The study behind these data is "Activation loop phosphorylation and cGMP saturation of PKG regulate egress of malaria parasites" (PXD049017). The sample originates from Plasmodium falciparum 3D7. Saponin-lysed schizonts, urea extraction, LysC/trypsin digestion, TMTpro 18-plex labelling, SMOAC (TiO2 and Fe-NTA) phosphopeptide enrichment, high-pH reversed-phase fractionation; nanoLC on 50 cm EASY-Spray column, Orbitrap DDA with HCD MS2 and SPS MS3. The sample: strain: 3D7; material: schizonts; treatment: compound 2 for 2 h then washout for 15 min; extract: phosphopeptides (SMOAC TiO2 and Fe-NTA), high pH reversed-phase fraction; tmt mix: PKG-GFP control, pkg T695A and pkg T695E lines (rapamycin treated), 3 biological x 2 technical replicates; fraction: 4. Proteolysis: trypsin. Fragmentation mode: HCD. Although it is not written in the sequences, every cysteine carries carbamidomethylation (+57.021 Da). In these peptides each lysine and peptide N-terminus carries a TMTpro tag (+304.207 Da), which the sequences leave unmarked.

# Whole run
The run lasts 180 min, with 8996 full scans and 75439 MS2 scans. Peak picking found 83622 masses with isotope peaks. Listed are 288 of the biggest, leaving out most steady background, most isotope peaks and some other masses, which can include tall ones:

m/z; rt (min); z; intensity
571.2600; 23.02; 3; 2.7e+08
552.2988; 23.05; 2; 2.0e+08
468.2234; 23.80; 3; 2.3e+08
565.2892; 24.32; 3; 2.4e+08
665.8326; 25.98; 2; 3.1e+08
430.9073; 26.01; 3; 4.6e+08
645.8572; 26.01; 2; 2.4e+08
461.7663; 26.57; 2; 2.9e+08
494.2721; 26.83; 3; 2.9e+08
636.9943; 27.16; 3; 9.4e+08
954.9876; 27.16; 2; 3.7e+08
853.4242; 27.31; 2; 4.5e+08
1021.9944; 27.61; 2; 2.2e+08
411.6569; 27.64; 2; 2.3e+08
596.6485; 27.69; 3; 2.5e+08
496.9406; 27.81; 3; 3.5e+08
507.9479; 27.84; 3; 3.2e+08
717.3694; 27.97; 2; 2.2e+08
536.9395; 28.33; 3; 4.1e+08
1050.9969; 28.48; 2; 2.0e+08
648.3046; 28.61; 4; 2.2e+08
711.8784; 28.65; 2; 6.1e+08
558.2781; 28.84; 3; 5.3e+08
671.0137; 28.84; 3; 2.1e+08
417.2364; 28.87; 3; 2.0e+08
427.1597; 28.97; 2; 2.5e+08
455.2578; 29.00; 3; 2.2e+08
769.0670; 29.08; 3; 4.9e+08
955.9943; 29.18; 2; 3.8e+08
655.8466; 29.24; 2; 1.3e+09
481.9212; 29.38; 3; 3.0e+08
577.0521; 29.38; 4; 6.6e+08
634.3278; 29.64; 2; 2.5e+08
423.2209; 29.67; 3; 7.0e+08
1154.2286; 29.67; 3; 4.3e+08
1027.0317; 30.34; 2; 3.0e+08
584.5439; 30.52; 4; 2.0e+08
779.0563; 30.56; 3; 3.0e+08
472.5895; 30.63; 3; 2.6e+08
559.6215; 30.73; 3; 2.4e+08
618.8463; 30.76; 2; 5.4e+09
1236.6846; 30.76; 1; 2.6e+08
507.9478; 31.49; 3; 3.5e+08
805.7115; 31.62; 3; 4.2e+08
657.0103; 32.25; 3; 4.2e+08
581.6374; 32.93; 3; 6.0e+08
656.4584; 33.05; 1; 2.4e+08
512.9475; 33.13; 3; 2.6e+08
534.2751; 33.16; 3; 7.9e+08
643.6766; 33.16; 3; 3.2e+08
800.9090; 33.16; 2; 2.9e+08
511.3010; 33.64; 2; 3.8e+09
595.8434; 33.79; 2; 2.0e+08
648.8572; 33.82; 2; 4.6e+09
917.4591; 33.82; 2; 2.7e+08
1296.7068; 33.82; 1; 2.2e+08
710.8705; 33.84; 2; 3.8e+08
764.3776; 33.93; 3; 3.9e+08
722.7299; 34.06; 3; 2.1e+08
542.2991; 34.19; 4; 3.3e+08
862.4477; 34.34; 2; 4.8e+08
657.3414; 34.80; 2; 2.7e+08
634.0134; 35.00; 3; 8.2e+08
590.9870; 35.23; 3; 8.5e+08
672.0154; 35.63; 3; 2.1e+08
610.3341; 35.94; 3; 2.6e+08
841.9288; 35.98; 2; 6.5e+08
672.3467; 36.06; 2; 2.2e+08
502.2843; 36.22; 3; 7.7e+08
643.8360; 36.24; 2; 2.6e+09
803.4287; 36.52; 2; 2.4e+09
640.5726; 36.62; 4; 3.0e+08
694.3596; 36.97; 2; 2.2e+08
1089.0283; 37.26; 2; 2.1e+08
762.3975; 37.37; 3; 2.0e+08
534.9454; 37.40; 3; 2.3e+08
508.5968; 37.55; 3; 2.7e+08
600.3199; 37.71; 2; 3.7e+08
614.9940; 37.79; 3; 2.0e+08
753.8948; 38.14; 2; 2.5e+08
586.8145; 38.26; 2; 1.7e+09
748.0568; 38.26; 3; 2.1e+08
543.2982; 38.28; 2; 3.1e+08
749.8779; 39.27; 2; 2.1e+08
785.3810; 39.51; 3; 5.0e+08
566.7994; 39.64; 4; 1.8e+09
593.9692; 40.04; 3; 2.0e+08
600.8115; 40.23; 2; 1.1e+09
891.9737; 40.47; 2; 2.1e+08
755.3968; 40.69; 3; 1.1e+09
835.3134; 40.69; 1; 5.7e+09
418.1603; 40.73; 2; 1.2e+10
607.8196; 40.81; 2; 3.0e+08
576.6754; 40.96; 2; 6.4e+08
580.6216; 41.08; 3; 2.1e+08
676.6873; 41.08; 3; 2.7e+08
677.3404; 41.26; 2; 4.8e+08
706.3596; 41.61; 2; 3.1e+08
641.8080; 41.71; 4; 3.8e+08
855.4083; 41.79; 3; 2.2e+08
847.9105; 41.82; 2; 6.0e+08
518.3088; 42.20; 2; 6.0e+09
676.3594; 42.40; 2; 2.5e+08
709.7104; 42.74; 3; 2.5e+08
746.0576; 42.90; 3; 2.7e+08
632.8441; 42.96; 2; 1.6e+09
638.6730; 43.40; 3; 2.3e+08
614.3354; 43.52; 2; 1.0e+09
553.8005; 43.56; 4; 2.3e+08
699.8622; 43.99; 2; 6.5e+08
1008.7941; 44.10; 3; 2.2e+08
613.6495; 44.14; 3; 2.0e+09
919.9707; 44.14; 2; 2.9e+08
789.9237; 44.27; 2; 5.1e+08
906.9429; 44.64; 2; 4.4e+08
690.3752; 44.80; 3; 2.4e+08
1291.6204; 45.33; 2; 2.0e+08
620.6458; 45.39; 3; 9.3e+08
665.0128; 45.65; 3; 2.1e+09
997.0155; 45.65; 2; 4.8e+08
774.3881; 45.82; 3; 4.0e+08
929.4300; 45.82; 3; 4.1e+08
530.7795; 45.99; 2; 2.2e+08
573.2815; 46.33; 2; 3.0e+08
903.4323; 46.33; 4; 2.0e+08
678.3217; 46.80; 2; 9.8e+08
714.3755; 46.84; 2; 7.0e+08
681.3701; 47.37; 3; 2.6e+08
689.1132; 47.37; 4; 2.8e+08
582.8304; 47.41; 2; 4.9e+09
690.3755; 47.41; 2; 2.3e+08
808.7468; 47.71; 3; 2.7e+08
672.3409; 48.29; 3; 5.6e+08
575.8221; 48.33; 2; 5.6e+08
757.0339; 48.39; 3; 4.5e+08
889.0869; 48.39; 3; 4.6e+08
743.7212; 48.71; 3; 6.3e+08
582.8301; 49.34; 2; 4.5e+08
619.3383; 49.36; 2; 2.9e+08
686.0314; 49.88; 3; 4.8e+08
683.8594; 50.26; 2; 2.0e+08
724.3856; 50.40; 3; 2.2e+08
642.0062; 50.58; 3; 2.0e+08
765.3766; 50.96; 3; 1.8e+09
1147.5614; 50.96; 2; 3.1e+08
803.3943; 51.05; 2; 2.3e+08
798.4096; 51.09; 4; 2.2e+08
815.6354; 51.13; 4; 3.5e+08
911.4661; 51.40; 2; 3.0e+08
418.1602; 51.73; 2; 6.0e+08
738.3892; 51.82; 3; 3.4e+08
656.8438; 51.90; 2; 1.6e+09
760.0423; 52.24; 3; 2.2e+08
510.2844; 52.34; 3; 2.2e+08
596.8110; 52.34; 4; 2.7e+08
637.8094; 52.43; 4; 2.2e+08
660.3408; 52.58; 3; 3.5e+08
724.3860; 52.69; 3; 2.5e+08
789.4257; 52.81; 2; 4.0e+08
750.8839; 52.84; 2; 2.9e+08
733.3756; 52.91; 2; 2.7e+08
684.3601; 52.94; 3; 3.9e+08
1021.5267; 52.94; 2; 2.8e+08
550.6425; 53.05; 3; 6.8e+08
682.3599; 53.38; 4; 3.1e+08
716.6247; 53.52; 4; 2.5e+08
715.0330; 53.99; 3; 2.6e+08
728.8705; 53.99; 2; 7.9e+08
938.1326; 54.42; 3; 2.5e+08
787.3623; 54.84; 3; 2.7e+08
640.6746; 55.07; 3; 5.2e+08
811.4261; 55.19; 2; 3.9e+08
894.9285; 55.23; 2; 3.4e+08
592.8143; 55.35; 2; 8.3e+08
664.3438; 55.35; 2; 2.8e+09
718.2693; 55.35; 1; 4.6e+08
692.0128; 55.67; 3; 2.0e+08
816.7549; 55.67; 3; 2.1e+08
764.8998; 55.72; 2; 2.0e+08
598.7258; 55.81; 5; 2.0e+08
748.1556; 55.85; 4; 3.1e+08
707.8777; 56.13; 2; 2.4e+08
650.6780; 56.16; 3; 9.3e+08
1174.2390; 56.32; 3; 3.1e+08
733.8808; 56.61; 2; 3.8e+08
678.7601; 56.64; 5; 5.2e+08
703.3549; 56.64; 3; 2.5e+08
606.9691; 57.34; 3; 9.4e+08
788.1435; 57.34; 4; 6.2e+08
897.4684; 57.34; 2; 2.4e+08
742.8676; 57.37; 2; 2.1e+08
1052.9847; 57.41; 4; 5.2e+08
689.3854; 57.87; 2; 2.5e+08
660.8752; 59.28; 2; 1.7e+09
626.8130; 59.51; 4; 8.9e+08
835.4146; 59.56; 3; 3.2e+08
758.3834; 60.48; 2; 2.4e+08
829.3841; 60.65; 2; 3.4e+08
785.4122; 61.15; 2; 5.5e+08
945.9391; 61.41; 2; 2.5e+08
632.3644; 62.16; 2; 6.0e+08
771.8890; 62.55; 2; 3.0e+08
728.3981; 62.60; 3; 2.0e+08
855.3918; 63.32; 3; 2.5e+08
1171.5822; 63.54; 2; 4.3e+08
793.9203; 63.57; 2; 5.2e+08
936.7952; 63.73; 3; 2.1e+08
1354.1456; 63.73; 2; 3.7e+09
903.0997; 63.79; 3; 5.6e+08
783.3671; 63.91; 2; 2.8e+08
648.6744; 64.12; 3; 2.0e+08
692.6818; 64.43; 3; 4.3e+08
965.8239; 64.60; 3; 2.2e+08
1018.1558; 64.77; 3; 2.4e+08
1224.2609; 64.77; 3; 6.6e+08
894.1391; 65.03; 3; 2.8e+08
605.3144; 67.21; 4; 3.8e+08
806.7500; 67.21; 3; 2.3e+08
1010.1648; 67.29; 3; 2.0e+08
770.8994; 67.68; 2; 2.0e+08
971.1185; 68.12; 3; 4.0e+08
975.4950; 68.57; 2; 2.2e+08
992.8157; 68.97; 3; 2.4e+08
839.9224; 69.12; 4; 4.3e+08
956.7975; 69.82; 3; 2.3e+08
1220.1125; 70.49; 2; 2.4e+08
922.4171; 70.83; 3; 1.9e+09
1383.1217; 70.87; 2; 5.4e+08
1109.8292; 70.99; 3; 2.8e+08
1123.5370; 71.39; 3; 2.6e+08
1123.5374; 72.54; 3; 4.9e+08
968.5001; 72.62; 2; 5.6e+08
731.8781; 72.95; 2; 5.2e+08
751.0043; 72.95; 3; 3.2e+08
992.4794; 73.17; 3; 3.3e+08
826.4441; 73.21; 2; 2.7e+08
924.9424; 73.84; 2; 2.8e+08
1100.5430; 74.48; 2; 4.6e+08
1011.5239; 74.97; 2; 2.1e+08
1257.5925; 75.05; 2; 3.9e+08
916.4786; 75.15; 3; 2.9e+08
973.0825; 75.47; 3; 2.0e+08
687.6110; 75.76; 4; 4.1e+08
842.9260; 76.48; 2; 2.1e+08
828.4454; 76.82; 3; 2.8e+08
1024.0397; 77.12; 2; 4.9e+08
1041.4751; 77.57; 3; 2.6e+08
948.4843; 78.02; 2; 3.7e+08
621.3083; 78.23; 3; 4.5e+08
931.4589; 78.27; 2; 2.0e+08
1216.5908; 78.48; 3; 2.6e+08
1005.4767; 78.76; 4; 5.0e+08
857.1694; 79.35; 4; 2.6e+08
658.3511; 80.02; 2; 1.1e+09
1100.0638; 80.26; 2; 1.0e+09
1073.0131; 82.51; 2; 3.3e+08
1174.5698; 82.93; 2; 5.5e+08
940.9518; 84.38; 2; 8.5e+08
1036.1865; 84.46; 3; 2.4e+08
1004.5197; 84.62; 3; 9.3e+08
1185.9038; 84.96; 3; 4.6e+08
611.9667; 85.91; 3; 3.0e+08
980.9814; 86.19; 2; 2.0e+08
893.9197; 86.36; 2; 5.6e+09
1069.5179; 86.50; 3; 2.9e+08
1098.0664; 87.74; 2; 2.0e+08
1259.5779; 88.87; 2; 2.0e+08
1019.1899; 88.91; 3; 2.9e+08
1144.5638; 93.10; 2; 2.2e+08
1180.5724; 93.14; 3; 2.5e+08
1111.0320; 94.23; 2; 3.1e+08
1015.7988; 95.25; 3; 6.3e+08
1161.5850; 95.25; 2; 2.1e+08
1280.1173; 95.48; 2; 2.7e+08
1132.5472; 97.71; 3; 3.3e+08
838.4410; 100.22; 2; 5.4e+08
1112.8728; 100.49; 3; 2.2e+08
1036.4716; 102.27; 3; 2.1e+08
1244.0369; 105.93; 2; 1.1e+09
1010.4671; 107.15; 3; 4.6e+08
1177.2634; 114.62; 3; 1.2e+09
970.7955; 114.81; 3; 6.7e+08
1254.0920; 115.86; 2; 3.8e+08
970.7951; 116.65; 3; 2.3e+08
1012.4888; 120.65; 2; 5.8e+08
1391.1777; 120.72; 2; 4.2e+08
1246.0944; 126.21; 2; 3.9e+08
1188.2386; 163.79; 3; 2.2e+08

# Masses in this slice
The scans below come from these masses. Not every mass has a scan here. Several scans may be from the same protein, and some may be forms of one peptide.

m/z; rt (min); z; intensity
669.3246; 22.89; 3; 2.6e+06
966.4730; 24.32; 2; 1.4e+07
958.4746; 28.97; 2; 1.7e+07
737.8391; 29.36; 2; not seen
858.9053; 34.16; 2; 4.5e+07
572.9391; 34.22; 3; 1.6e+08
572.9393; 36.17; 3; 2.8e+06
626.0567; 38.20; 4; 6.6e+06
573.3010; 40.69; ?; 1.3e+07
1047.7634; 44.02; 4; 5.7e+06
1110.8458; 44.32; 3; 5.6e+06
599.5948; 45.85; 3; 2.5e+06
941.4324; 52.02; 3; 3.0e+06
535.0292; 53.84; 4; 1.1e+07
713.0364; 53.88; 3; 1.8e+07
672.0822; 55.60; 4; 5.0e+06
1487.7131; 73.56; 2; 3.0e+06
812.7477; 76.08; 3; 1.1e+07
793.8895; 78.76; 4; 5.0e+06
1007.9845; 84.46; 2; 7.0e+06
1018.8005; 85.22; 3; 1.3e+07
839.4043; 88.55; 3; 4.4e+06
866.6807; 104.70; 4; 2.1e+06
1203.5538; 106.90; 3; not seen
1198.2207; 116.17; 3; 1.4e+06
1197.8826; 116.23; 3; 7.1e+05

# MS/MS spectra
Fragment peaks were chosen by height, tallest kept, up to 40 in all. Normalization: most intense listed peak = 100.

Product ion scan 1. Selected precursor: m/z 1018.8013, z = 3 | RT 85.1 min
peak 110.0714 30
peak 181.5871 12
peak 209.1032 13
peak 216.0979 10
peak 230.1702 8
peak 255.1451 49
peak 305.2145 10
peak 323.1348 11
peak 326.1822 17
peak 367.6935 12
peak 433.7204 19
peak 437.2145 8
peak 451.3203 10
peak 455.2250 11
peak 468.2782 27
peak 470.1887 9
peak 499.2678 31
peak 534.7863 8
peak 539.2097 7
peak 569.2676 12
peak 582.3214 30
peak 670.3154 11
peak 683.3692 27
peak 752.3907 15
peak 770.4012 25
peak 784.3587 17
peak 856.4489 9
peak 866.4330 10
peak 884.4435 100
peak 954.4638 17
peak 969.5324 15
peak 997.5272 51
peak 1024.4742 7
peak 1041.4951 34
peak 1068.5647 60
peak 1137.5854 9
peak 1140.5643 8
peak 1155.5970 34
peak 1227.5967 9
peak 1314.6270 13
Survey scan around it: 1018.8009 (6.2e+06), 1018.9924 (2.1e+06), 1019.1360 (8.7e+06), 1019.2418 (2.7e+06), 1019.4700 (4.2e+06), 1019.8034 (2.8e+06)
Plausible peptides:
1) YNTSNLASSS(ph)TTESSVSGLNTNEAHV | 0.45
2) YNTSNLASSST(ph)TESSVSGLNTNEAHV | 0.20
3) YNTSNLASS(ph)STTESSVSGLNTNEAHV | 0.20
4) YNTSNLASSSTT(ph)ESSVSGLNTNEAHV | 0.15
From: Uncharacterized protein (PF3D7_0702500, Q8IC42)
Identified fragments for the leading candidate: 884.44 b5, 1068.56 b7, 997.53 b6, 255.15 y2, 1041.50 y10, 1155.60 b8, 582.32 b2, 110.07 immonium H, 468.28 b1, 683.37 b3, 770.40 b4, 954.46 y9, 784.36 y7, 326.18 y3, 752.39 b4-18, 969.53 a6, 209.10 internal AH, 1314.63 y13, 569.27 y5, 670.32 y6, 455.23 y4, 216.10 internal NT, 305.21 cleaved tag, 866.43 b5-18, 856.45 a5, 1137.59 b8-18, 1227.60 y12, 1140.56 y11, 437.21 y4-18, 1024.47 y10-17

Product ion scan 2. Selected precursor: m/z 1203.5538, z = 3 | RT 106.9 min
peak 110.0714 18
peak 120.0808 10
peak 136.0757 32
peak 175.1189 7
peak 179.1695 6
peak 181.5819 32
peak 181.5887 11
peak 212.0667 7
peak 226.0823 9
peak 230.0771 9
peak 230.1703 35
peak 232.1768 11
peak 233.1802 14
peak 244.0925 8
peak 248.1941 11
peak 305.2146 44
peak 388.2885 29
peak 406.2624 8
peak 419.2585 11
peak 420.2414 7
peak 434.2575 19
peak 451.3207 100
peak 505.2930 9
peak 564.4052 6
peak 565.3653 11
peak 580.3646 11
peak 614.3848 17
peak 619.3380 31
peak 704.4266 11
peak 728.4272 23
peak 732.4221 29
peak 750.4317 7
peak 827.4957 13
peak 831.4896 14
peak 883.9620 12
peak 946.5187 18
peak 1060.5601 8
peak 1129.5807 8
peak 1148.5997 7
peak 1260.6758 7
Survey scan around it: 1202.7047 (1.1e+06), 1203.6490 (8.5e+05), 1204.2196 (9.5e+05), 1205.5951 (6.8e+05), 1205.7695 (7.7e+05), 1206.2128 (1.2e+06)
Plausible peptides:
1) EANIVDNSIM(ox)S(ph)NNENDDVENYVNYK selected as M+1 | 0.60
2) EANIVDNSIM(ox)SNNENDDVENY(ph)VNYK selected as M+1 | 0.20
3) EANIVDNS(ph)IM(ox)SNNENDDVENYVNYK selected as M+1 | 0.10
From: Myosin F, putative (PF3D7_1329100, Q8IE50)
Identified fragments for the leading candidate: 451.32 y1, 305.21 cleaved tag, 136.08 immonium Y, 619.34 b3, 732.42 b4, 728.43 y3, 434.26 b1, 946.52 b6, 614.38 y2, 831.49 b5, 827.50 y4, 704.43 a4, 230.08 internal DN, 505.29 b2, 226.08 internal NE-18, 406.26 a1, 1129.58 b8-18, 1060.56 b7, 244.09 internal NE, 1260.68 b9

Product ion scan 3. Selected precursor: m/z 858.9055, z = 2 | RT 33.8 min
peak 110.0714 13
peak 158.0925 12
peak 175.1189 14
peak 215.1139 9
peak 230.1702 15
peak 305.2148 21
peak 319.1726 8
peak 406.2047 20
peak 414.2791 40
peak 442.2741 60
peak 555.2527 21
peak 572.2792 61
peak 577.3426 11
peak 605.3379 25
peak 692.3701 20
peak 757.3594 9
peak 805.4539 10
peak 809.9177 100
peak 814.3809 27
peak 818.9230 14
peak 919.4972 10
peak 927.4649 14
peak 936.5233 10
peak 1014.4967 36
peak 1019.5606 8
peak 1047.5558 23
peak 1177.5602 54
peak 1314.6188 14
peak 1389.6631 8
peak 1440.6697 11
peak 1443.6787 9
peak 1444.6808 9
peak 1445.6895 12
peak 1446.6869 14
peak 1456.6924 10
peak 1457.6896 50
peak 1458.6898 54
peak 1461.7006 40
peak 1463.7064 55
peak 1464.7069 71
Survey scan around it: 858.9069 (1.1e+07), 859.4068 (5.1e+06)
Plausible peptides:
1) HYSLGGQPS(ph)SSGR | 0.95
From: Uncharacterized protein (PF3D7_0702500, Q8IC42)
Identified fragments: 809.92 p-98^2+, 572.28 y6-98, 442.27 b1, 1177.56 y12-98, 414.28 a1, 1014.50 y11-98, 814.38 y9-98, 605.34 b2, 1047.56 b7, 305.21 cleaved tag, 406.20 y4, 692.37 b3, 927.46 y10-98, 175.12 y1, 110.07 immonium H, 158.09 y1-17, 577.34 a2, 919.50 b6, 805.45 b4, 215.11 y2-17, 757.36 y8-98, 319.17 y3, 1019.56 a7

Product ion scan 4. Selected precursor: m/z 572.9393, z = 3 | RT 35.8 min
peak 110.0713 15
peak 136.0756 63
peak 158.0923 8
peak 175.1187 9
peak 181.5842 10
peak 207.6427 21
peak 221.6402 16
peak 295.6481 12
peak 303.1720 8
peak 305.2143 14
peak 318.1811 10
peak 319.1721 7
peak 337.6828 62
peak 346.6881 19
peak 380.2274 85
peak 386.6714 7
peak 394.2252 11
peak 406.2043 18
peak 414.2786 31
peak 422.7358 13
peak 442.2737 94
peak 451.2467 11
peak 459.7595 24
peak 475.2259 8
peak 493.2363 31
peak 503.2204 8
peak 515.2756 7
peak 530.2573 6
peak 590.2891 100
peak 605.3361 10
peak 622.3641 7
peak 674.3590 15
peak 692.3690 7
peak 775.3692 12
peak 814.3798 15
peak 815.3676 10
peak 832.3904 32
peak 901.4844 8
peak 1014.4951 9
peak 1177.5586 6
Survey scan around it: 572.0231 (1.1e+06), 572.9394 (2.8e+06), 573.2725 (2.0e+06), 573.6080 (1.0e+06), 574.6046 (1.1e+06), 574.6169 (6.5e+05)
Same neutral mass as scan 3, in a different charge state, but 2 min later. A modification may sit on another residue here, which would move the fragments between the two sites. The peaks in common include scan 3's b1, b2, y1, y3 and y4.
Plausible peptides:
1) HYS(ph)LGGQPSSSGR | 0.99
From: Uncharacterized protein (PF3D7_0702500, Q8IC42)
Identified fragments: 590.29 y6, 442.27 b1, 136.08 immonium Y, 337.68 b3-98^2+, 832.39 y9, 493.24 y5, 414.28 a1, 406.20 y4, 221.64 b1^2+, 814.38 y9-18, 674.36 b3-98, 110.07 immonium H, 305.21 cleaved tag, 422.74 b5-98^2+, 295.65 y6^2+, 775.37 y8, 451.25 b6-98^2+, 394.23 b4-98^2+, 815.37 y9-17, 605.34 b2, 175.12 y1, 1014.50 y11-98, 303.17 b2^2+, 158.09 y1-17, 901.48 b6-98, 475.23 y5-18, 515.28 b7-98^2+, 386.67 b3^2+, 319.17 y3, 1177.56 y12-98

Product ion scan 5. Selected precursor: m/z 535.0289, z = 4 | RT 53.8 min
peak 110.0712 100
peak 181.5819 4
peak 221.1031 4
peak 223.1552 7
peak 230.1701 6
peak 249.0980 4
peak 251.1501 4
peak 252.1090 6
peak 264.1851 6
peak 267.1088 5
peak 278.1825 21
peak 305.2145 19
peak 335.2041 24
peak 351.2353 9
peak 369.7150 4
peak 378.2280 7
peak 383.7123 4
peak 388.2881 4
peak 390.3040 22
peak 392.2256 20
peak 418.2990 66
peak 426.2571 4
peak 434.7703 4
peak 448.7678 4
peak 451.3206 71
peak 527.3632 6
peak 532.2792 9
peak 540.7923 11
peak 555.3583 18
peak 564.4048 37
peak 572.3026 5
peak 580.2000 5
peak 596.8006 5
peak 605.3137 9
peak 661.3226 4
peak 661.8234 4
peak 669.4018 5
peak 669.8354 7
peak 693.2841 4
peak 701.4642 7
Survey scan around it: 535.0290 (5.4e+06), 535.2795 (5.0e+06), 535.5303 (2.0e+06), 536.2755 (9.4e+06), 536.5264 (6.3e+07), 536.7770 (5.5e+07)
Plausible peptides:
1) IHNNIS(ph)DEEHIK | 0.99
From: Magnesium transporter (PF3D7_1427600, Q8ILI8)
Identified fragments: 110.07 immonium H, 451.32 y1, 418.30 b1, 564.40 y2, 335.20 b3^2+, 390.30 a1, 278.18 b2^2+, 392.23 b4^2+, 305.21 cleaved tag, 555.36 b2, 540.79 b7-98^2+, 351.24 y3^2+, 605.31 b8-98^2+, 669.84 b9-98^2+, 223.16 internal HI-28, 701.46 y3, 252.11 internal HN, 527.36 a2, 572.30 y7-98^2+, 669.40 b3, 267.11 internal EH, 249.10 internal EH-18, 383.71 b4-17^2+, 251.15 internal HI, 448.77 b5^2+

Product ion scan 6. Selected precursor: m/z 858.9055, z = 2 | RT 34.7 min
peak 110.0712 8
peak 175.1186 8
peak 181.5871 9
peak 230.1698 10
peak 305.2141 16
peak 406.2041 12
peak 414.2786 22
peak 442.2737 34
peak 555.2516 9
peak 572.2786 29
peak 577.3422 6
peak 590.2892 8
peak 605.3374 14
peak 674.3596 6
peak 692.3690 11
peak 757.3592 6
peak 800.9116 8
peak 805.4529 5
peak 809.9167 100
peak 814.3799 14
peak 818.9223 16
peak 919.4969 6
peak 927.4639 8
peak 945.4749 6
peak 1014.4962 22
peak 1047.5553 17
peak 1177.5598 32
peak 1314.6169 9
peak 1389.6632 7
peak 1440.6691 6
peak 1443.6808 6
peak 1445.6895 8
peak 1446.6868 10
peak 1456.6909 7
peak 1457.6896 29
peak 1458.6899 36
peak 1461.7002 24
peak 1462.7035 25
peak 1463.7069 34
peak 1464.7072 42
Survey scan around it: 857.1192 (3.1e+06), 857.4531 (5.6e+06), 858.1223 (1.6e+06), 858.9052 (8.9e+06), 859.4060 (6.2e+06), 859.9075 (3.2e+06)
The same precursor as scan 3. Recurring here: that scan's b1, b2, b3, b4, b6, b7, y1 and y4.
Plausible peptides:
1) HYSLGGQPS(ph)SSGR | 0.85
2) HYSLGGQPSS(ph)SGR | 0.05
3) HYSLGGQPSSS(ph)GR | 0.05
From: Uncharacterized protein (PF3D7_0702500, Q8IC42)
Identified fragments for the leading candidate: 809.92 p-98^2+, 442.27 b1, 1177.56 y12-98, 572.28 y6-98, 414.28 a1, 1014.50 y11-98, 1047.56 b7, 305.21 cleaved tag, 814.38 y9-98, 605.34 b2, 406.20 y4, 692.37 b3, 110.07 immonium H, 927.46 y10-98, 175.12 y1, 577.34 a2, 757.36 y8-98, 674.36 b3-18, 919.50 b6, 805.45 b4

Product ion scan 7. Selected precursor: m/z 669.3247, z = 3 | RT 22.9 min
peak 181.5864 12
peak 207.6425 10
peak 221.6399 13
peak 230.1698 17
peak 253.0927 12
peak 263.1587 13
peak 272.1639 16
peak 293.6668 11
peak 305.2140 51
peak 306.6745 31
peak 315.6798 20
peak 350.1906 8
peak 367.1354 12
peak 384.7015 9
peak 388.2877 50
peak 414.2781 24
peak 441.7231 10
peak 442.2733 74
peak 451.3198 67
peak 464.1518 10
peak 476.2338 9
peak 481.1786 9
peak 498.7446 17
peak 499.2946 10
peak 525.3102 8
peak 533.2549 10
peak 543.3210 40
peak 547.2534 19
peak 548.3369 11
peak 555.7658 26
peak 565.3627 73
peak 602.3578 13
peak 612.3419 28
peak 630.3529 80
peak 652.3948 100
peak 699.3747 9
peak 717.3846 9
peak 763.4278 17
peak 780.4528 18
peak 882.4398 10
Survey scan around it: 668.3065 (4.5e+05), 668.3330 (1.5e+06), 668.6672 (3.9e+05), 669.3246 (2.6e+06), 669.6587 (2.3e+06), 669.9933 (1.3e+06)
Plausible peptides:
1) HTSSS(ph)NNNQSNK | 0.75
2) HTSS(ph)SNNNQSNK | 0.20
From: Myosin F, putative (PF3D7_1329100, Q8IE50)
Identified fragments for the leading candidate: 652.39 y3, 630.35 b3, 442.27 b1, 565.36 y2, 451.32 y1, 305.21 cleaved tag, 543.32 b2, 306.67 b3-18^2+, 612.34 b3-18, 414.28 a1, 315.68 b3^2+, 780.45 y4, 763.43 y4-17, 272.16 b2^2+, 602.36 a3, 221.64 b1^2+, 263.16 b2-18^2+, 548.34 y2-17, 717.38 b4, 699.37 b4-18, 525.31 b2-18, 350.19 b4-18^2+

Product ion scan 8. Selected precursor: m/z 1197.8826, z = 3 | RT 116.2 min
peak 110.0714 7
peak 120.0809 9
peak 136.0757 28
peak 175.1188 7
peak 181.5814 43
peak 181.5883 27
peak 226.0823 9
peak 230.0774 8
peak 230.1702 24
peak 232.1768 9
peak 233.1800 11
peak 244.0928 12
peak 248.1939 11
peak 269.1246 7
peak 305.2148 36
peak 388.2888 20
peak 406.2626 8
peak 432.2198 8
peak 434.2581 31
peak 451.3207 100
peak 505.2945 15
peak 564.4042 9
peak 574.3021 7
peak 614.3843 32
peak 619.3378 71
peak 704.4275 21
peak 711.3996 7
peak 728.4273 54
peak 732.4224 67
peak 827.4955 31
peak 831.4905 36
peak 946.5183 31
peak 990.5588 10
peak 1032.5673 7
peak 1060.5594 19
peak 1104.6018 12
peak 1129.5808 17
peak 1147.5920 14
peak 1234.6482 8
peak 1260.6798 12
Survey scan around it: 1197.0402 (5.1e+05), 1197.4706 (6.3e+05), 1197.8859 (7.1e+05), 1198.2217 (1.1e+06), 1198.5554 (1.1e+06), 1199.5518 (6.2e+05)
Plausible peptides:
1) EANIVDNSIMS(ph)NNENDDVENYVNYK | 0.99
From: Myosin F, putative (PF3D7_1329100, Q8IE50)
Identified fragments: 451.32 y1, 619.34 b3, 732.42 b4, 728.43 y3, 831.49 b5, 305.21 cleaved tag, 614.38 y2, 827.50 y4, 946.52 b6, 434.26 b1, 136.08 immonium Y, 704.43 a4, 1060.56 b7, 1129.58 b8-18, 505.29 b2, 1147.59 b8, 244.09 internal NE, 1260.68 b9, 1104.60 y6, 990.56 y5, 226.08 internal NE-18, 230.08 internal DN, 406.26 a1, 711.40 y3-17, 1032.57 a7

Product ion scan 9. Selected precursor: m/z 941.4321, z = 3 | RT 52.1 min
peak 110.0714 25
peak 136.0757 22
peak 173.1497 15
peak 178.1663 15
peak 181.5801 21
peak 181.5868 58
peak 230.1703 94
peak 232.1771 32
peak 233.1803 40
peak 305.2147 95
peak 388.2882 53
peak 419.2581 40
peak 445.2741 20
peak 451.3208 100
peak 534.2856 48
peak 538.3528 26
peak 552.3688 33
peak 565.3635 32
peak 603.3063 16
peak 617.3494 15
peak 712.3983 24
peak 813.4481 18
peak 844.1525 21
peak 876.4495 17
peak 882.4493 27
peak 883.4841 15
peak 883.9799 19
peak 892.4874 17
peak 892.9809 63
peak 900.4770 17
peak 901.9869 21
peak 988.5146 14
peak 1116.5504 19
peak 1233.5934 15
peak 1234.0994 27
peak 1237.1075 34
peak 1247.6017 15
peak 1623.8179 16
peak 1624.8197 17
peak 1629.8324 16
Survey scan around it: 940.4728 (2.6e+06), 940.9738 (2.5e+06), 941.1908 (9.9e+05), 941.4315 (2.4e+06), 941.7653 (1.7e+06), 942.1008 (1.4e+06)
Plausible peptides:
1) NDS(ph)NKT(ph)YDESSTCTK | 0.40
2) NDS(ph)NKTY(ph)DESSTCTK | 0.40
3) NDS(ph)NKTYDES(ph)STCTK | 0.10
4) NDSNKT(ph)Y(ph)DESSTCTK | 0.05
From: Myosin F, putative (PF3D7_1329100, Q8IE50)
Identified fragments for the leading candidate: 451.32 y1, 305.21 cleaved tag, 534.29 b2, 419.26 b1, 552.37 y2, 712.40 y3, 136.08 immonium Y, 1116.55 y7, 813.45 y4, 900.48 y5, 603.31 b3-98

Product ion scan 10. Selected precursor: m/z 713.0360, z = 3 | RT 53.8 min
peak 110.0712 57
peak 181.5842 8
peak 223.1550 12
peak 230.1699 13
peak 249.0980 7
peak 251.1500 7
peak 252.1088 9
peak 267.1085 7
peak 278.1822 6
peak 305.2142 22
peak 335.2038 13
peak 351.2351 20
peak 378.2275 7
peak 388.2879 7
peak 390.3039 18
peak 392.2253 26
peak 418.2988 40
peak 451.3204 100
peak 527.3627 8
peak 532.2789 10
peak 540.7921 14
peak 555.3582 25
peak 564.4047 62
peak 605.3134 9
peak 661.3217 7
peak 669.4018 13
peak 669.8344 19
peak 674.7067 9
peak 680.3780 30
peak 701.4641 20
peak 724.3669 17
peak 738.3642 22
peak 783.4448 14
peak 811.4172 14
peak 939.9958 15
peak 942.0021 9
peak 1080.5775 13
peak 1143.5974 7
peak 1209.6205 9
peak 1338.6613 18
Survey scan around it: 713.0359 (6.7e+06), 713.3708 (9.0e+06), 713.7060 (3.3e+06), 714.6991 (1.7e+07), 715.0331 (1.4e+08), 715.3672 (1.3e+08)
The same neutral mass as scan 5, at another charge and at about the same time. Recurring here: scan 5's b2^2+, b3, b3^2+, b4^2+, y1, y2, y3 and y3^2+.
Plausible peptides:
1) IHNNIS(ph)DEEHIK | 0.99
From: Magnesium transporter (PF3D7_1427600, Q8ILI8)
Identified fragments: 451.32 y1, 564.40 y2, 110.07 immonium H, 418.30 b1, 680.38 p-98^3+, 392.23 b4^2+, 555.36 b2, 738.36 b10-98^2+, 305.21 cleaved tag, 701.46 y3, 351.24 y3^2+, 669.83 b9-98^2+, 390.30 a1, 1338.66 b9-98, 540.79 b7-98^2+, 783.44 b4, 811.42 y11-98^2+, 1080.58 b7-98, 669.40 b3, 335.20 b3^2+, 223.16 internal HI-28, 605.31 b8-98^2+, 1209.62 b8-98, 252.11 internal HN, 527.36 a2, 1143.60 y7-98, 267.11 internal EH, 249.10 internal EH-18, 251.15 internal HI, 278.18 b2^2+

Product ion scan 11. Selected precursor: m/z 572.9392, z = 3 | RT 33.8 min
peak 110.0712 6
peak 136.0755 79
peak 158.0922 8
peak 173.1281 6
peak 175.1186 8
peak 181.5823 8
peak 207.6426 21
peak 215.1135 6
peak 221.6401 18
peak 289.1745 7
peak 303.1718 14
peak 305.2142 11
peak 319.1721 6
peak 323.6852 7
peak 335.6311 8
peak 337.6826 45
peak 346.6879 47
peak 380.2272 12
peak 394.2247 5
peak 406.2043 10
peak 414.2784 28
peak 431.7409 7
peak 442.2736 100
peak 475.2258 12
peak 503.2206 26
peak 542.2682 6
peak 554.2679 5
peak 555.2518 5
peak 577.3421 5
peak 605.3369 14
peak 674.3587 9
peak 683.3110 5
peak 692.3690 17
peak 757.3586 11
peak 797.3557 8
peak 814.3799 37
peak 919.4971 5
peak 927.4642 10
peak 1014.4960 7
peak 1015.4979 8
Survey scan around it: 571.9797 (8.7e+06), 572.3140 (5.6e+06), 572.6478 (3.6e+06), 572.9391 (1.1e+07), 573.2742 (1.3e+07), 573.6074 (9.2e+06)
Same precursor as scan 4, but 2 min earlier. A modification may sit on another residue here, which would move the fragments between the two sites. The peaks in common include that scan's b1, b1^2+, b2, b2^2+, y1, y3 and y4.
Plausible peptides:
1) HYSLGGQPS(ph)SSGR | 0.95
From: Uncharacterized protein (PF3D7_0702500, Q8IC42)
Identified fragments: 442.27 b1, 136.08 immonium Y, 346.69 b3^2+, 337.68 b3-18^2+, 814.38 y9-98, 414.28 a1, 221.64 b1^2+, 692.37 b3, 303.17 b2^2+, 605.34 b2, 475.23 y5-98, 305.21 cleaved tag, 757.36 y8-98, 927.46 y10-98, 406.20 y4, 674.36 b3-18, 175.12 y1, 1015.50 y11-98 isotope, 335.63 y6^2+, 158.09 y1-17, 1014.50 y11-98, 431.74 b5^2+, 110.07 immonium H, 215.11 y2-17, 319.17 y3, 394.22 b4-18^2+, 577.34 a2, 919.50 b6

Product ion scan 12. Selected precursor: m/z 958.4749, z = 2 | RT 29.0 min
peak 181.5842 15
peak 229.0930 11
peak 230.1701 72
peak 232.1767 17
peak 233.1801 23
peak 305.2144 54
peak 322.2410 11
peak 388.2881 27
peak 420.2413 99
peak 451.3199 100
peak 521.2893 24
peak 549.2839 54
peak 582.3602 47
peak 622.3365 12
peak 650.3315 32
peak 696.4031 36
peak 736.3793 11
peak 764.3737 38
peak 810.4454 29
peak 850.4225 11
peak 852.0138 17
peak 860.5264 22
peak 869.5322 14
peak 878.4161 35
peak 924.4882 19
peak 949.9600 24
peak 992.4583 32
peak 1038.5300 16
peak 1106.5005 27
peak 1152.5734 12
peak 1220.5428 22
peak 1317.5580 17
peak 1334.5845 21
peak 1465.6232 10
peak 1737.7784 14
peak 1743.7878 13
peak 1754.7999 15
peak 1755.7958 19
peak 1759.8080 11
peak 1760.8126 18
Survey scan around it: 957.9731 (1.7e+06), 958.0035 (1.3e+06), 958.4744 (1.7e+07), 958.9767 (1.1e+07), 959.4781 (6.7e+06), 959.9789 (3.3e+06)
Plausible peptides:
1) DETNNNNNNMK | 0.99
From: Myosin F, putative (PF3D7_1329100, Q8IE50)
Identified fragments: 451.32 y1, 420.24 b1, 549.28 b2, 305.21 cleaved tag, 582.36 y2, 764.37 b4, 696.40 y3, 878.42 b5, 650.33 b3, 992.46 b6, 810.45 y4, 1106.50 b7, 521.29 a2, 949.96 p-17^2+, 1220.54 b8, 1334.58 b9, 924.49 y5, 1317.56 b9-17, 1038.53 y6, 622.34 a3, 1152.57 y7, 736.38 a4, 850.42 a5, 229.09 internal NN, 1465.62 b10

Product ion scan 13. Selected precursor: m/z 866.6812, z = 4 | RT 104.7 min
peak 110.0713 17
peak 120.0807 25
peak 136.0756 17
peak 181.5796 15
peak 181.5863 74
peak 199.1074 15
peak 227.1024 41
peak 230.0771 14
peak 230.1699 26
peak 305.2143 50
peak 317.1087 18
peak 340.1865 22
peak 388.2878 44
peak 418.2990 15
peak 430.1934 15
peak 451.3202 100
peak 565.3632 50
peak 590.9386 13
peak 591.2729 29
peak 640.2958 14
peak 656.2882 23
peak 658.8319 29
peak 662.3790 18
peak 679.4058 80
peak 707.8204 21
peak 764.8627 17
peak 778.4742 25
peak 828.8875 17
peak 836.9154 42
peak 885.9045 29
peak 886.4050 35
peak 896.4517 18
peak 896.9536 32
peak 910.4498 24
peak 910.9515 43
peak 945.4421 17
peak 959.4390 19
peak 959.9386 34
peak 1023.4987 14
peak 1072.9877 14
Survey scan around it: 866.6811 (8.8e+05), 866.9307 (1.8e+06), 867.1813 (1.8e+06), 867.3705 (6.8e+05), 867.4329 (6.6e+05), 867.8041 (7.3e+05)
Plausible peptides:
1) IYERS(ph)DEHIENFPELSNDLVNNK | 0.90
From: HCNGP-like protein (PF3D7_0502100, Q8I479)
Identified fragments: 451.32 y1, 679.41 y3, 565.36 y2, 305.21 cleaved tag, 910.95 b12-98^2+ isotope, 836.92 b11-98^2+, 227.10 internal PE, 886.41 b11^2+ isotope, 959.94 b12^2+ isotope, 885.90 b11^2+, 658.83 b8-98^2+, 120.08 immonium F, 778.47 y4, 910.45 b12-98^2+, 656.29 internal PELSND, 340.19 internal PEL, 707.82 b8^2+, 959.44 b12^2+, 317.11 internal SND, 662.38 y3-17, 110.07 immonium H, 828.89 b10^2+, 136.08 immonium Y, 418.30 b1, 199.11 internal PE-28, 430.19 internal LSND, 230.08 internal ND, 1023.50 b14-98^2+, 590.94 b11^3+

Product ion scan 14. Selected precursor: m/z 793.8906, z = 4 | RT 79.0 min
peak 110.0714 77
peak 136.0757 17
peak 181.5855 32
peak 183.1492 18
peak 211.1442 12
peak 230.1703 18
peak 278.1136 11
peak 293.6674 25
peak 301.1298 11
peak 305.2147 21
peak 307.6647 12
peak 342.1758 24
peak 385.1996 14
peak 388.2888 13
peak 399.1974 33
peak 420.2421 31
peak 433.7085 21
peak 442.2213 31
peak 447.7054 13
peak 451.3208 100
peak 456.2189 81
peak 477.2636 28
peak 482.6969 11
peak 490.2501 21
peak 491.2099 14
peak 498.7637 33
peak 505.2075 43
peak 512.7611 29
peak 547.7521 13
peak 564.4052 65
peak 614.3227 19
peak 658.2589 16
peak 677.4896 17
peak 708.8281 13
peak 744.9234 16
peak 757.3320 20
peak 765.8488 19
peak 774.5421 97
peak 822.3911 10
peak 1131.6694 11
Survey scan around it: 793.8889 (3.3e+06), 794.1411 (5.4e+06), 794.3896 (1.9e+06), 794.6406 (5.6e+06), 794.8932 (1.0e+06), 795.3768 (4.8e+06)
Plausible peptides:
1) DGHS(ph)NNIYNDNIHYNNEPLLK | 0.99
From: Uncharacterized protein (PF3D7_0613600, C6KSX8)
Identified fragments: 451.32 y1, 774.54 y4, 456.22 b6-98^2+, 110.07 immonium H, 564.41 y2, 505.21 b6^2+, 399.20 b5-98^2+, 420.24 b1, 512.76 b7-98^2+, 477.26 b2, 342.18 b4-98^2+, 305.21 cleaved tag, 757.33 b16^3+, 765.85 b11-98^2+, 614.32 b3, 183.15 internal PL-28, 677.49 y3, 136.08 immonium Y, 708.83 b10-98^2+, 307.66 b3^2+, 211.14 internal PL, 301.13 internal HY, 278.11 internal YN, 1131.67 y7, 822.39 b12-98^2+

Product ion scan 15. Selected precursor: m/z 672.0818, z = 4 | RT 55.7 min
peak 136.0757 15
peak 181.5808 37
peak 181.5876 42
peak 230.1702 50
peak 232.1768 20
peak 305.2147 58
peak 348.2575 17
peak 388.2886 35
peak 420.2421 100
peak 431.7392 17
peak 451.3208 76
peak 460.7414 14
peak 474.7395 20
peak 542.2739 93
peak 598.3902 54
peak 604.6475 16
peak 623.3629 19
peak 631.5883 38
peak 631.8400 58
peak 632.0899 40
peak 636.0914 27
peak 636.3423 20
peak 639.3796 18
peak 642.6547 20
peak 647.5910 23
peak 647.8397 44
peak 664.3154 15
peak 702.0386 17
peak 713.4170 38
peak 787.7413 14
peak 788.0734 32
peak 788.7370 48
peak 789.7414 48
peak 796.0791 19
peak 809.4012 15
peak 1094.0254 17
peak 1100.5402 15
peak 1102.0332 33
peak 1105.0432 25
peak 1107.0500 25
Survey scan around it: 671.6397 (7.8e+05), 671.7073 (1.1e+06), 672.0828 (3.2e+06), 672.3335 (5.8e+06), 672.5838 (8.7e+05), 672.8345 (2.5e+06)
Plausible peptides:
1) DNREEYM(ox)KS(ph)DDFK | 0.50
2) DNREEY(ph)M(ox)KSDDFK | 0.35
From: Magnesium transporter (PF3D7_1427600, Q8ILI8)
Identified fragments for the leading candidate: 420.24 b1, 451.32 y1, 305.21 cleaved tag, 598.39 y2, 647.84 p-98^4+ isotope, 713.42 y3, 647.59 p-98^4+, 474.74 b5^2+, 136.08 immonium Y

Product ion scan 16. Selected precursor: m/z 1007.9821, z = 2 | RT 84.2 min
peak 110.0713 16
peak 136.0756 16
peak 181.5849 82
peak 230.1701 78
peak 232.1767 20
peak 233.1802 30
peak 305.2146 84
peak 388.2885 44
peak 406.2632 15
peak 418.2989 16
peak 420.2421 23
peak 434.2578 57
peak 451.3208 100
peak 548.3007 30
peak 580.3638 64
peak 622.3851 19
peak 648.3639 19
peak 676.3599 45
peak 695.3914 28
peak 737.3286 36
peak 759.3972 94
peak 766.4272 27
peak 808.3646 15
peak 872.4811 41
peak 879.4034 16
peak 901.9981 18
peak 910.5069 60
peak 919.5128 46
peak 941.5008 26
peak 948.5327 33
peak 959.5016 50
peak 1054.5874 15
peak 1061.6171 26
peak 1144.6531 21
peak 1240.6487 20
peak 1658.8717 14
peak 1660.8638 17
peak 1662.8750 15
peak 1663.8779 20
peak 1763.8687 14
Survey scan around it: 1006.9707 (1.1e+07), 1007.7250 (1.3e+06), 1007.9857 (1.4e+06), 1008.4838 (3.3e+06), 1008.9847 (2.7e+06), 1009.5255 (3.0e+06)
Plausible peptides:
1) DSDDAALS(ph)SFGNK | 0.60
2) DSDDAALSS(ph)FGNK | 0.25
From: Myosin F, putative (PF3D7_1329100, Q8IE50)
Identified fragments for the leading candidate: 451.32 y1, 305.21 cleaved tag, 737.33 b4, 420.24 b1, 622.39 y3, 879.40 b6, 808.36 b5

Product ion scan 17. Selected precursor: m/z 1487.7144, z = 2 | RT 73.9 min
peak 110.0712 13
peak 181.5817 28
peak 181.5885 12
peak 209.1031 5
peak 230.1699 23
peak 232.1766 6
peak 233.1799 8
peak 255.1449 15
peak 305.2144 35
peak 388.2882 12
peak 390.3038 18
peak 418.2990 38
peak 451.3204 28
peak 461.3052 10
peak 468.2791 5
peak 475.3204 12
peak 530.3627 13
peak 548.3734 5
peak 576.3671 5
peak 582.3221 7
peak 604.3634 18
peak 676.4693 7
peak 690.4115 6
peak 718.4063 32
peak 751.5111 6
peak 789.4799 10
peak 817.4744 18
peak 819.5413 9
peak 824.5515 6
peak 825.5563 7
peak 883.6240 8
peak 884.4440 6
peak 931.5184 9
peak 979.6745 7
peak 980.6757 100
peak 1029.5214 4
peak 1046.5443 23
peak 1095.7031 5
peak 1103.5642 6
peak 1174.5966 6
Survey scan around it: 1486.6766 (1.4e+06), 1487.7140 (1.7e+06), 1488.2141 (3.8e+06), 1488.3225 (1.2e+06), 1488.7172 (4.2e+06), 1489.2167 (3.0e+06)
Plausible peptides:
1) YNTSNLASSSTTESSVSGLNTNEAHV | 0.60
2) something unlisted | 0.40
From: Uncharacterized protein (PF3D7_0702500, Q8IC42), if the peptide is right
Identified fragments: 305.21 cleaved tag, 255.14 y2, 110.07 immonium H, 582.32 b2, 884.44 b5, 468.28 b1

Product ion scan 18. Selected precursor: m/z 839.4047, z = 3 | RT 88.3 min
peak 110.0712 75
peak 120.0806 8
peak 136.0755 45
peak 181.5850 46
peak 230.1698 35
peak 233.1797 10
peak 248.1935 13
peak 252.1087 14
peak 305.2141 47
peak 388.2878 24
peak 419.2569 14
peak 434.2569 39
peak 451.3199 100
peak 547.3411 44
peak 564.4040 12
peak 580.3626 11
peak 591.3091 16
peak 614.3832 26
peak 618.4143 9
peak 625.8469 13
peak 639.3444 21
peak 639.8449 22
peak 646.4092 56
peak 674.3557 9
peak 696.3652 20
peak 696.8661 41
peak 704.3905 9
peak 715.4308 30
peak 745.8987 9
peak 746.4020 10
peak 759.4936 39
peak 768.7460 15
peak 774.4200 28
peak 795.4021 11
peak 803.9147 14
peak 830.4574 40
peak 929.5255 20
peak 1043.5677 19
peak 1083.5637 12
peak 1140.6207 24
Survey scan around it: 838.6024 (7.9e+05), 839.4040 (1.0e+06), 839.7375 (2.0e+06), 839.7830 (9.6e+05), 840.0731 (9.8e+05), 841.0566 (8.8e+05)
Plausible peptides:
1) ELVIS(ph)S(ph)NEHNVDTYK | 0.99
From: MMS19-like protein, putative (PF3D7_0505000, C0H4C6)
Identified fragments: 451.32 y1, 110.07 immonium H, 646.41 b3, 305.21 cleaved tag, 136.08 immonium Y, 547.34 b2, 830.46 y4, 759.49 b4, 434.26 b1, 715.43 y3, 614.38 y2, 929.53 y5, 1043.57 y6, 252.11 internal HN, 618.41 a3

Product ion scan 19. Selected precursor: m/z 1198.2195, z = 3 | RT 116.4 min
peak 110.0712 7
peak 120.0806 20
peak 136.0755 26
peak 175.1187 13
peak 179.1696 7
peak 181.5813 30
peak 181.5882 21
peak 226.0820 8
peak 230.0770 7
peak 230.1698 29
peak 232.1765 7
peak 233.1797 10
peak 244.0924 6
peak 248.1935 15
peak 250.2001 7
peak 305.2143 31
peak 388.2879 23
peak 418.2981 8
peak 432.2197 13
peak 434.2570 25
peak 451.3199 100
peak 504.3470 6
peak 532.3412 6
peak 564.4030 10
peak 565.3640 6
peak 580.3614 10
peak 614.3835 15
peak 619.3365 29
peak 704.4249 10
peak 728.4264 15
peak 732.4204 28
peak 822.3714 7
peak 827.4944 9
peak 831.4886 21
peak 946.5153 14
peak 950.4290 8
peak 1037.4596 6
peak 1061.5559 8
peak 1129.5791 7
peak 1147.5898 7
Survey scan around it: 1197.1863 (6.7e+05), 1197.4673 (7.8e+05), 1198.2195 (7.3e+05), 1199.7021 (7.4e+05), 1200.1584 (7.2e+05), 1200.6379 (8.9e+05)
Plausible peptides:
1) EANIVDNSIMS(ph)NNENDDVENYVNYK selected as M+1 | 0.50
2) EANIVDNSIMSNNENDDVENY(ph)VNYK selected as M+1 | 0.20
3) EANIVDNS(ph)IMSNNENDDVENYVNYK selected as M+1 | 0.05
4) something unlisted | 0.25
From: Myosin F, putative (PF3D7_1329100, Q8IE50), if the peptide is right
Identified fragments for the leading candidate: 451.32 y1, 305.21 cleaved tag, 619.34 b3, 732.42 b4, 136.08 immonium Y, 434.26 b1, 831.49 b5, 614.38 y2, 728.43 y3, 946.52 b6, 704.42 a4, 827.49 y4, 226.08 internal NE-18, 1129.58 b8-18, 230.08 internal DN, 1147.59 b8, 244.09 internal NE

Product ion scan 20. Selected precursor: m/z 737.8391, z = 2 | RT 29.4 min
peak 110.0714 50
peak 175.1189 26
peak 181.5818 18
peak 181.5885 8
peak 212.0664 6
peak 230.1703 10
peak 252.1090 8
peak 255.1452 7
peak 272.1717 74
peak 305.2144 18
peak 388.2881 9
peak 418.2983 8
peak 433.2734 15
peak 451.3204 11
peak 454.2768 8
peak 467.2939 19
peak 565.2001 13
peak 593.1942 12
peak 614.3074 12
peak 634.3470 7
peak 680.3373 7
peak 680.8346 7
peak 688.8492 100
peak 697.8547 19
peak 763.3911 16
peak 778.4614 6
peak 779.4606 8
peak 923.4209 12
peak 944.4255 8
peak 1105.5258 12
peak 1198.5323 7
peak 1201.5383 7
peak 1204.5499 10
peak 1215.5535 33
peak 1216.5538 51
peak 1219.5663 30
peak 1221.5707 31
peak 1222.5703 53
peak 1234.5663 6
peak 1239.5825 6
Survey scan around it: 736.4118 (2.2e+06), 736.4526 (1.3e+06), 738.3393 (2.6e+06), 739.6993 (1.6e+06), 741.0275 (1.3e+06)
Plausible peptides:
1) QSNECIS(ph)PR | 0.99
From: Myosin F, putative (PF3D7_1329100, Q8IE50)
Identified fragments: 688.85 p-98^2+, 272.17 y2, 175.12 y1, 305.21 cleaved tag, 763.39 b4, 433.27 b1, 1105.53 b7-98, 923.42 b5, 614.31 y5-98, 944.43 y8-98, 454.28 y4-98, 634.35 b3, 255.15 y2-17

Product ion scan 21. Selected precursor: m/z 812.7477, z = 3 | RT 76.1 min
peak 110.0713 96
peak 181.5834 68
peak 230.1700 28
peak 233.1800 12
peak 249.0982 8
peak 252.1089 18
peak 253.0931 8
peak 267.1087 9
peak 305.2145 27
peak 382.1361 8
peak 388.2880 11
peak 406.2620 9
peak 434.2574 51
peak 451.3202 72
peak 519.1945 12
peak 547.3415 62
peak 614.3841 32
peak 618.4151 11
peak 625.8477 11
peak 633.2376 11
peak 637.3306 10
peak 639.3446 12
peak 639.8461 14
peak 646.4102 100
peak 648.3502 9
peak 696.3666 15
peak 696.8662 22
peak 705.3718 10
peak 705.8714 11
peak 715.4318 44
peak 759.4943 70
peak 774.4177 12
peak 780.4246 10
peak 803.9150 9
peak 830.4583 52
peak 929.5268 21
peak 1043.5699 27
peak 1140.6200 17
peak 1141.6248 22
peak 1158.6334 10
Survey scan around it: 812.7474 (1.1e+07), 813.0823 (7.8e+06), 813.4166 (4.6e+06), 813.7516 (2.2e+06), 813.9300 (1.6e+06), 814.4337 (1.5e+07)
Relative to scan 18, this peptide measures about 79.97 Da lighter. The peaks in common include scan 18's b3, b4, y1, y2, y3, y4, y5 and y6.
Plausible peptides:
1) ELVISS(ph)NEHNVDTYK | 0.60
2) ELVIS(ph)SNEHNVDTYK | 0.35
From: MMS19-like protein, putative (PF3D7_0505000, C0H4C6)
Identified fragments for the leading candidate: 646.41 b3, 110.07 immonium H, 451.32 y1, 759.49 b4, 547.34 b2, 830.46 y4, 434.26 b1, 715.43 y3, 614.38 y2, 305.21 cleaved tag, 1043.57 y6, 929.53 y5, 252.11 internal HN, 618.42 a3, 705.87 b10-98^2+ isotope, 705.37 b10-98^2+, 1158.63 b8-98, 267.11 internal EH, 648.35 b9-98^2+, 406.26 a1, 249.10 internal EH-18

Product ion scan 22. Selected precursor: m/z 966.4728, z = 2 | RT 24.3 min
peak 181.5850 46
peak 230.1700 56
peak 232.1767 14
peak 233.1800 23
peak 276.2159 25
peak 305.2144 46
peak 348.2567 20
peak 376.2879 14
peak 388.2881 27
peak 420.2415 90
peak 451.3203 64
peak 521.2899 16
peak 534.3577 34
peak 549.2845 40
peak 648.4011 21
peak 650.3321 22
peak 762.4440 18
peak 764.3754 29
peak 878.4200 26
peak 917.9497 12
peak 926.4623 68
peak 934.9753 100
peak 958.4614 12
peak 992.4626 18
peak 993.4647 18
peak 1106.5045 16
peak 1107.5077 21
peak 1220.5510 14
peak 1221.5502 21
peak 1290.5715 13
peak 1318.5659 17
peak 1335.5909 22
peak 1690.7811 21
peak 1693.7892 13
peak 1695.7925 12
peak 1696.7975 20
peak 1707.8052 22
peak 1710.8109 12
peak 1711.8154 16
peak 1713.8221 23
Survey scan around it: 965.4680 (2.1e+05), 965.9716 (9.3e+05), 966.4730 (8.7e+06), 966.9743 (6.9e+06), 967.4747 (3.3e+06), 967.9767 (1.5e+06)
Relative to scan 12, this peptide measures about 16.00 Da heavier. Shared peaks include scan 12's b2, b3, b4, b5, b6, b7, b8 and y1.
Plausible peptides:
1) DETNNNNNNM(ox)K | 0.99
From: Myosin F, putative (PF3D7_1329100, Q8IE50)
Identified fragments: 420.24 b1, 451.32 y1, 305.21 cleaved tag, 549.28 b2, 534.36 y2-64, 764.38 b4, 878.42 b5, 650.33 b3, 648.40 y3-64, 1221.55 b8 isotope, 1107.51 b7 isotope, 993.46 b6 isotope, 762.44 y4-64, 992.46 b6, 1106.50 b7, 521.29 a2, 1220.55 b8

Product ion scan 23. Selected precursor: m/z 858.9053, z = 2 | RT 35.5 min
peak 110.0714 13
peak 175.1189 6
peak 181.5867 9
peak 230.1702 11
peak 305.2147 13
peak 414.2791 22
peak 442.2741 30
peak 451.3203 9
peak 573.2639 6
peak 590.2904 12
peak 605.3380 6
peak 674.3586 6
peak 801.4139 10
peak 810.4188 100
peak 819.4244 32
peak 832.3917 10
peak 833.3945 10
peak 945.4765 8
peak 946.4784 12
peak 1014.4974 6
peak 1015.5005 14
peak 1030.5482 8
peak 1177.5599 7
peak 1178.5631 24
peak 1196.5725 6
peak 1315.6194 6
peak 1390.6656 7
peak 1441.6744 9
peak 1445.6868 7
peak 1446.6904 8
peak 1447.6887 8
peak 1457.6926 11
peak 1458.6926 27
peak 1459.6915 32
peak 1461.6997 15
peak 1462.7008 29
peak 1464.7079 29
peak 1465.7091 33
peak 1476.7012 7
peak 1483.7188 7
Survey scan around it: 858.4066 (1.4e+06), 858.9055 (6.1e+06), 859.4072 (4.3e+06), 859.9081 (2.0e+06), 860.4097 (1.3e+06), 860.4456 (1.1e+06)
The same neutral mass as scan 4, at another charge and at about the same time. The peaks in common include that scan's b1, b2, y1, y6 and y9.
Plausible peptides:
1) HYS(ph)LGGQPSSSGR | 0.99
From: Uncharacterized protein (PF3D7_0702500, Q8IC42)
Identified fragments: 442.27 b1, 414.28 a1, 305.21 cleaved tag, 110.07 immonium H, 590.29 y6, 833.39 y9 isotope, 832.39 y9, 945.48 y10, 1177.56 y12-98, 175.12 y1, 674.36 b3-98, 1014.50 y11-98, 573.26 y6-17, 605.34 b2

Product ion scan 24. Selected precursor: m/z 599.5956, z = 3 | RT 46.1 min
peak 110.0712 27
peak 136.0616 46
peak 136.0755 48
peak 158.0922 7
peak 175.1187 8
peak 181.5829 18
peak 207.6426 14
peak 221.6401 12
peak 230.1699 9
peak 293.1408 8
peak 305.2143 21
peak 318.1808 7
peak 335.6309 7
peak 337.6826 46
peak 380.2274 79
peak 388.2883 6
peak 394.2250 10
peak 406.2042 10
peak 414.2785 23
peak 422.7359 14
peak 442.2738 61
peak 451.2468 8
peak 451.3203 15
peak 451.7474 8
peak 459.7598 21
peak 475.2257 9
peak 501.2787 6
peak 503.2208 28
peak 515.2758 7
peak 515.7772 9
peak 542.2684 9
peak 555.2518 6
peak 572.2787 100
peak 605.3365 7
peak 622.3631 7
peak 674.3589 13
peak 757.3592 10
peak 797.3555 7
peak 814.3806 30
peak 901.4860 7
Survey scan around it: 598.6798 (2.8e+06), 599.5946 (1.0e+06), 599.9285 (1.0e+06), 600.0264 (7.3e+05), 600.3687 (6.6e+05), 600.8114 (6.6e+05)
Against scan 3, this peptide measures about 79.97 Da heavier. Recurring here: scan 3's b1, b2, y1 and y4.
Plausible peptides:
1) HYS(ph)LGGQPS(ph)SSGR | 0.90
From: Uncharacterized protein (PF3D7_0702500, Q8IC42)
Identified fragments: 572.28 y6-98, 442.27 b1, 136.08 immonium Y, 337.68 b3-98^2+, 814.38 y9-98, 110.07 immonium H, 414.28 a1, 305.21 cleaved tag, 422.74 b5-98^2+, 674.36 b3-98, 221.64 b1^2+, 757.36 y8-98, 394.23 b4-98^2+, 406.20 y4, 475.23 y5-98, 515.78 b7-98^2+ isotope, 451.75 b6-98^2+ isotope, 451.25 b6-98^2+, 175.12 y1, 515.28 b7-98^2+, 605.34 b2, 158.09 y1-17, 901.49 b6-98, 335.63 y6^2+

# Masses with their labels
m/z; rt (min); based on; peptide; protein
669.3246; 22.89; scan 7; HTSSS(ph)NNNQSNK (site uncertain); Myosin F, putative (Q8IE50)
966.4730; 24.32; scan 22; DETNNNNNNM(ox)K; Myosin F, putative (Q8IE50)
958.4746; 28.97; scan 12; DETNNNNNNMK; Myosin F, putative (Q8IE50)
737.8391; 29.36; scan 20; QSNECIS(ph)PR; Myosin F, putative (Q8IE50)
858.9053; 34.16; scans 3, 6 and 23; HYS(ph)LGGQPSSSGR; Uncharacterized protein (Q8IC42)
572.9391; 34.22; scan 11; HYSLGGQPS(ph)SSGR; Uncharacterized protein (Q8IC42)
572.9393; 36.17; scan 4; HYS(ph)LGGQPSSSGR; Uncharacterized protein (Q8IC42)
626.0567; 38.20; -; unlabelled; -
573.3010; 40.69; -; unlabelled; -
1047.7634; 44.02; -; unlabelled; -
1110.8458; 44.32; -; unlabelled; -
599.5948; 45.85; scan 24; HYS(ph)LGGQPS(ph)SSGR; Uncharacterized protein (Q8IC42)
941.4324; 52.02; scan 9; NDS(ph)NKT(ph)YDESSTCTK (site uncertain); Myosin F, putative (Q8IE50)
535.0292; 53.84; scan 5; IHNNIS(ph)DEEHIK; Magnesium transporter (Q8ILI8)
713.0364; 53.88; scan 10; IHNNIS(ph)DEEHIK; Magnesium transporter (Q8ILI8)
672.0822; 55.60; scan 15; DNREEYM(ox)KS(ph)DDFK (site uncertain); Magnesium transporter (Q8ILI8)
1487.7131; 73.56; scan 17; YNTSNLASSSTTESSVSGLNTNEAHV (uncertain); Uncharacterized protein (Q8IC42), if the peptide is right
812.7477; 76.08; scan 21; ELVISS(ph)NEHNVDTYK (site uncertain); MMS19-like protein, putative (C0H4C6)
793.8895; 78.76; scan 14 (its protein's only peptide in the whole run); DGHS(ph)NNIYNDNIHYNNEPLLK; Uncharacterized protein (C6KSX8) (rests on one peptide)
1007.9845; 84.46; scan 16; DSDDAALS(ph)SFGNK (site uncertain); Myosin F, putative (Q8IE50)
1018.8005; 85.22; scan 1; YNTSNLASSS(ph)TTESSVSGLNTNEAHV (site uncertain); Uncharacterized protein (Q8IC42)
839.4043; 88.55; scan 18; ELVIS(ph)S(ph)NEHNVDTYK; MMS19-like protein, putative (C0H4C6)
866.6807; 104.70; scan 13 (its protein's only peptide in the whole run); IYERS(ph)DEHIENFPELSNDLVNNK; HCNGP-like protein (Q8I479) (rests on one peptide)
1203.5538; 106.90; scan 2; EANIVDNSIM(ox)S(ph)NNENDDVENYVNYK selected as M+1 (site uncertain); Myosin F, putative (Q8IE50)
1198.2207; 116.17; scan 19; EANIVDNSIMS(ph)NNENDDVENYVNYK selected as M+1 (uncertain); Myosin F, putative (Q8IE50), if the peptide is right
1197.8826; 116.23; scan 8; EANIVDNSIMS(ph)NNENDDVENYVNYK; Myosin F, putative (Q8IE50)

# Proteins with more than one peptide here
- Scans 1, 3, 4, 6, 11, 23 and 24: 2 peptides of Uncharacterized protein (PF3D7_0702500, Q8IC42). These scans cover residues 209-221 and 228-253 of its 253 residues. Scan 17 may belong here too.
- Scans 2, 7, 8, 9, 12, 16, 20 and 22: 6 peptides of Myosin F, putative (PF3D7_1329100, Q8IE50). These scans cover residues 275-299, 604-615, 854-864, 1131-1139, 1653-1665 and 1876-1890 of its 2160 residues. Scan 19 may belong here too.
- Scans 5, 10 and 15: 2 peptides of Magnesium transporter (PF3D7_1427600, Q8ILI8). These scans cover residues 81-92 and 117-129 of its 478 residues.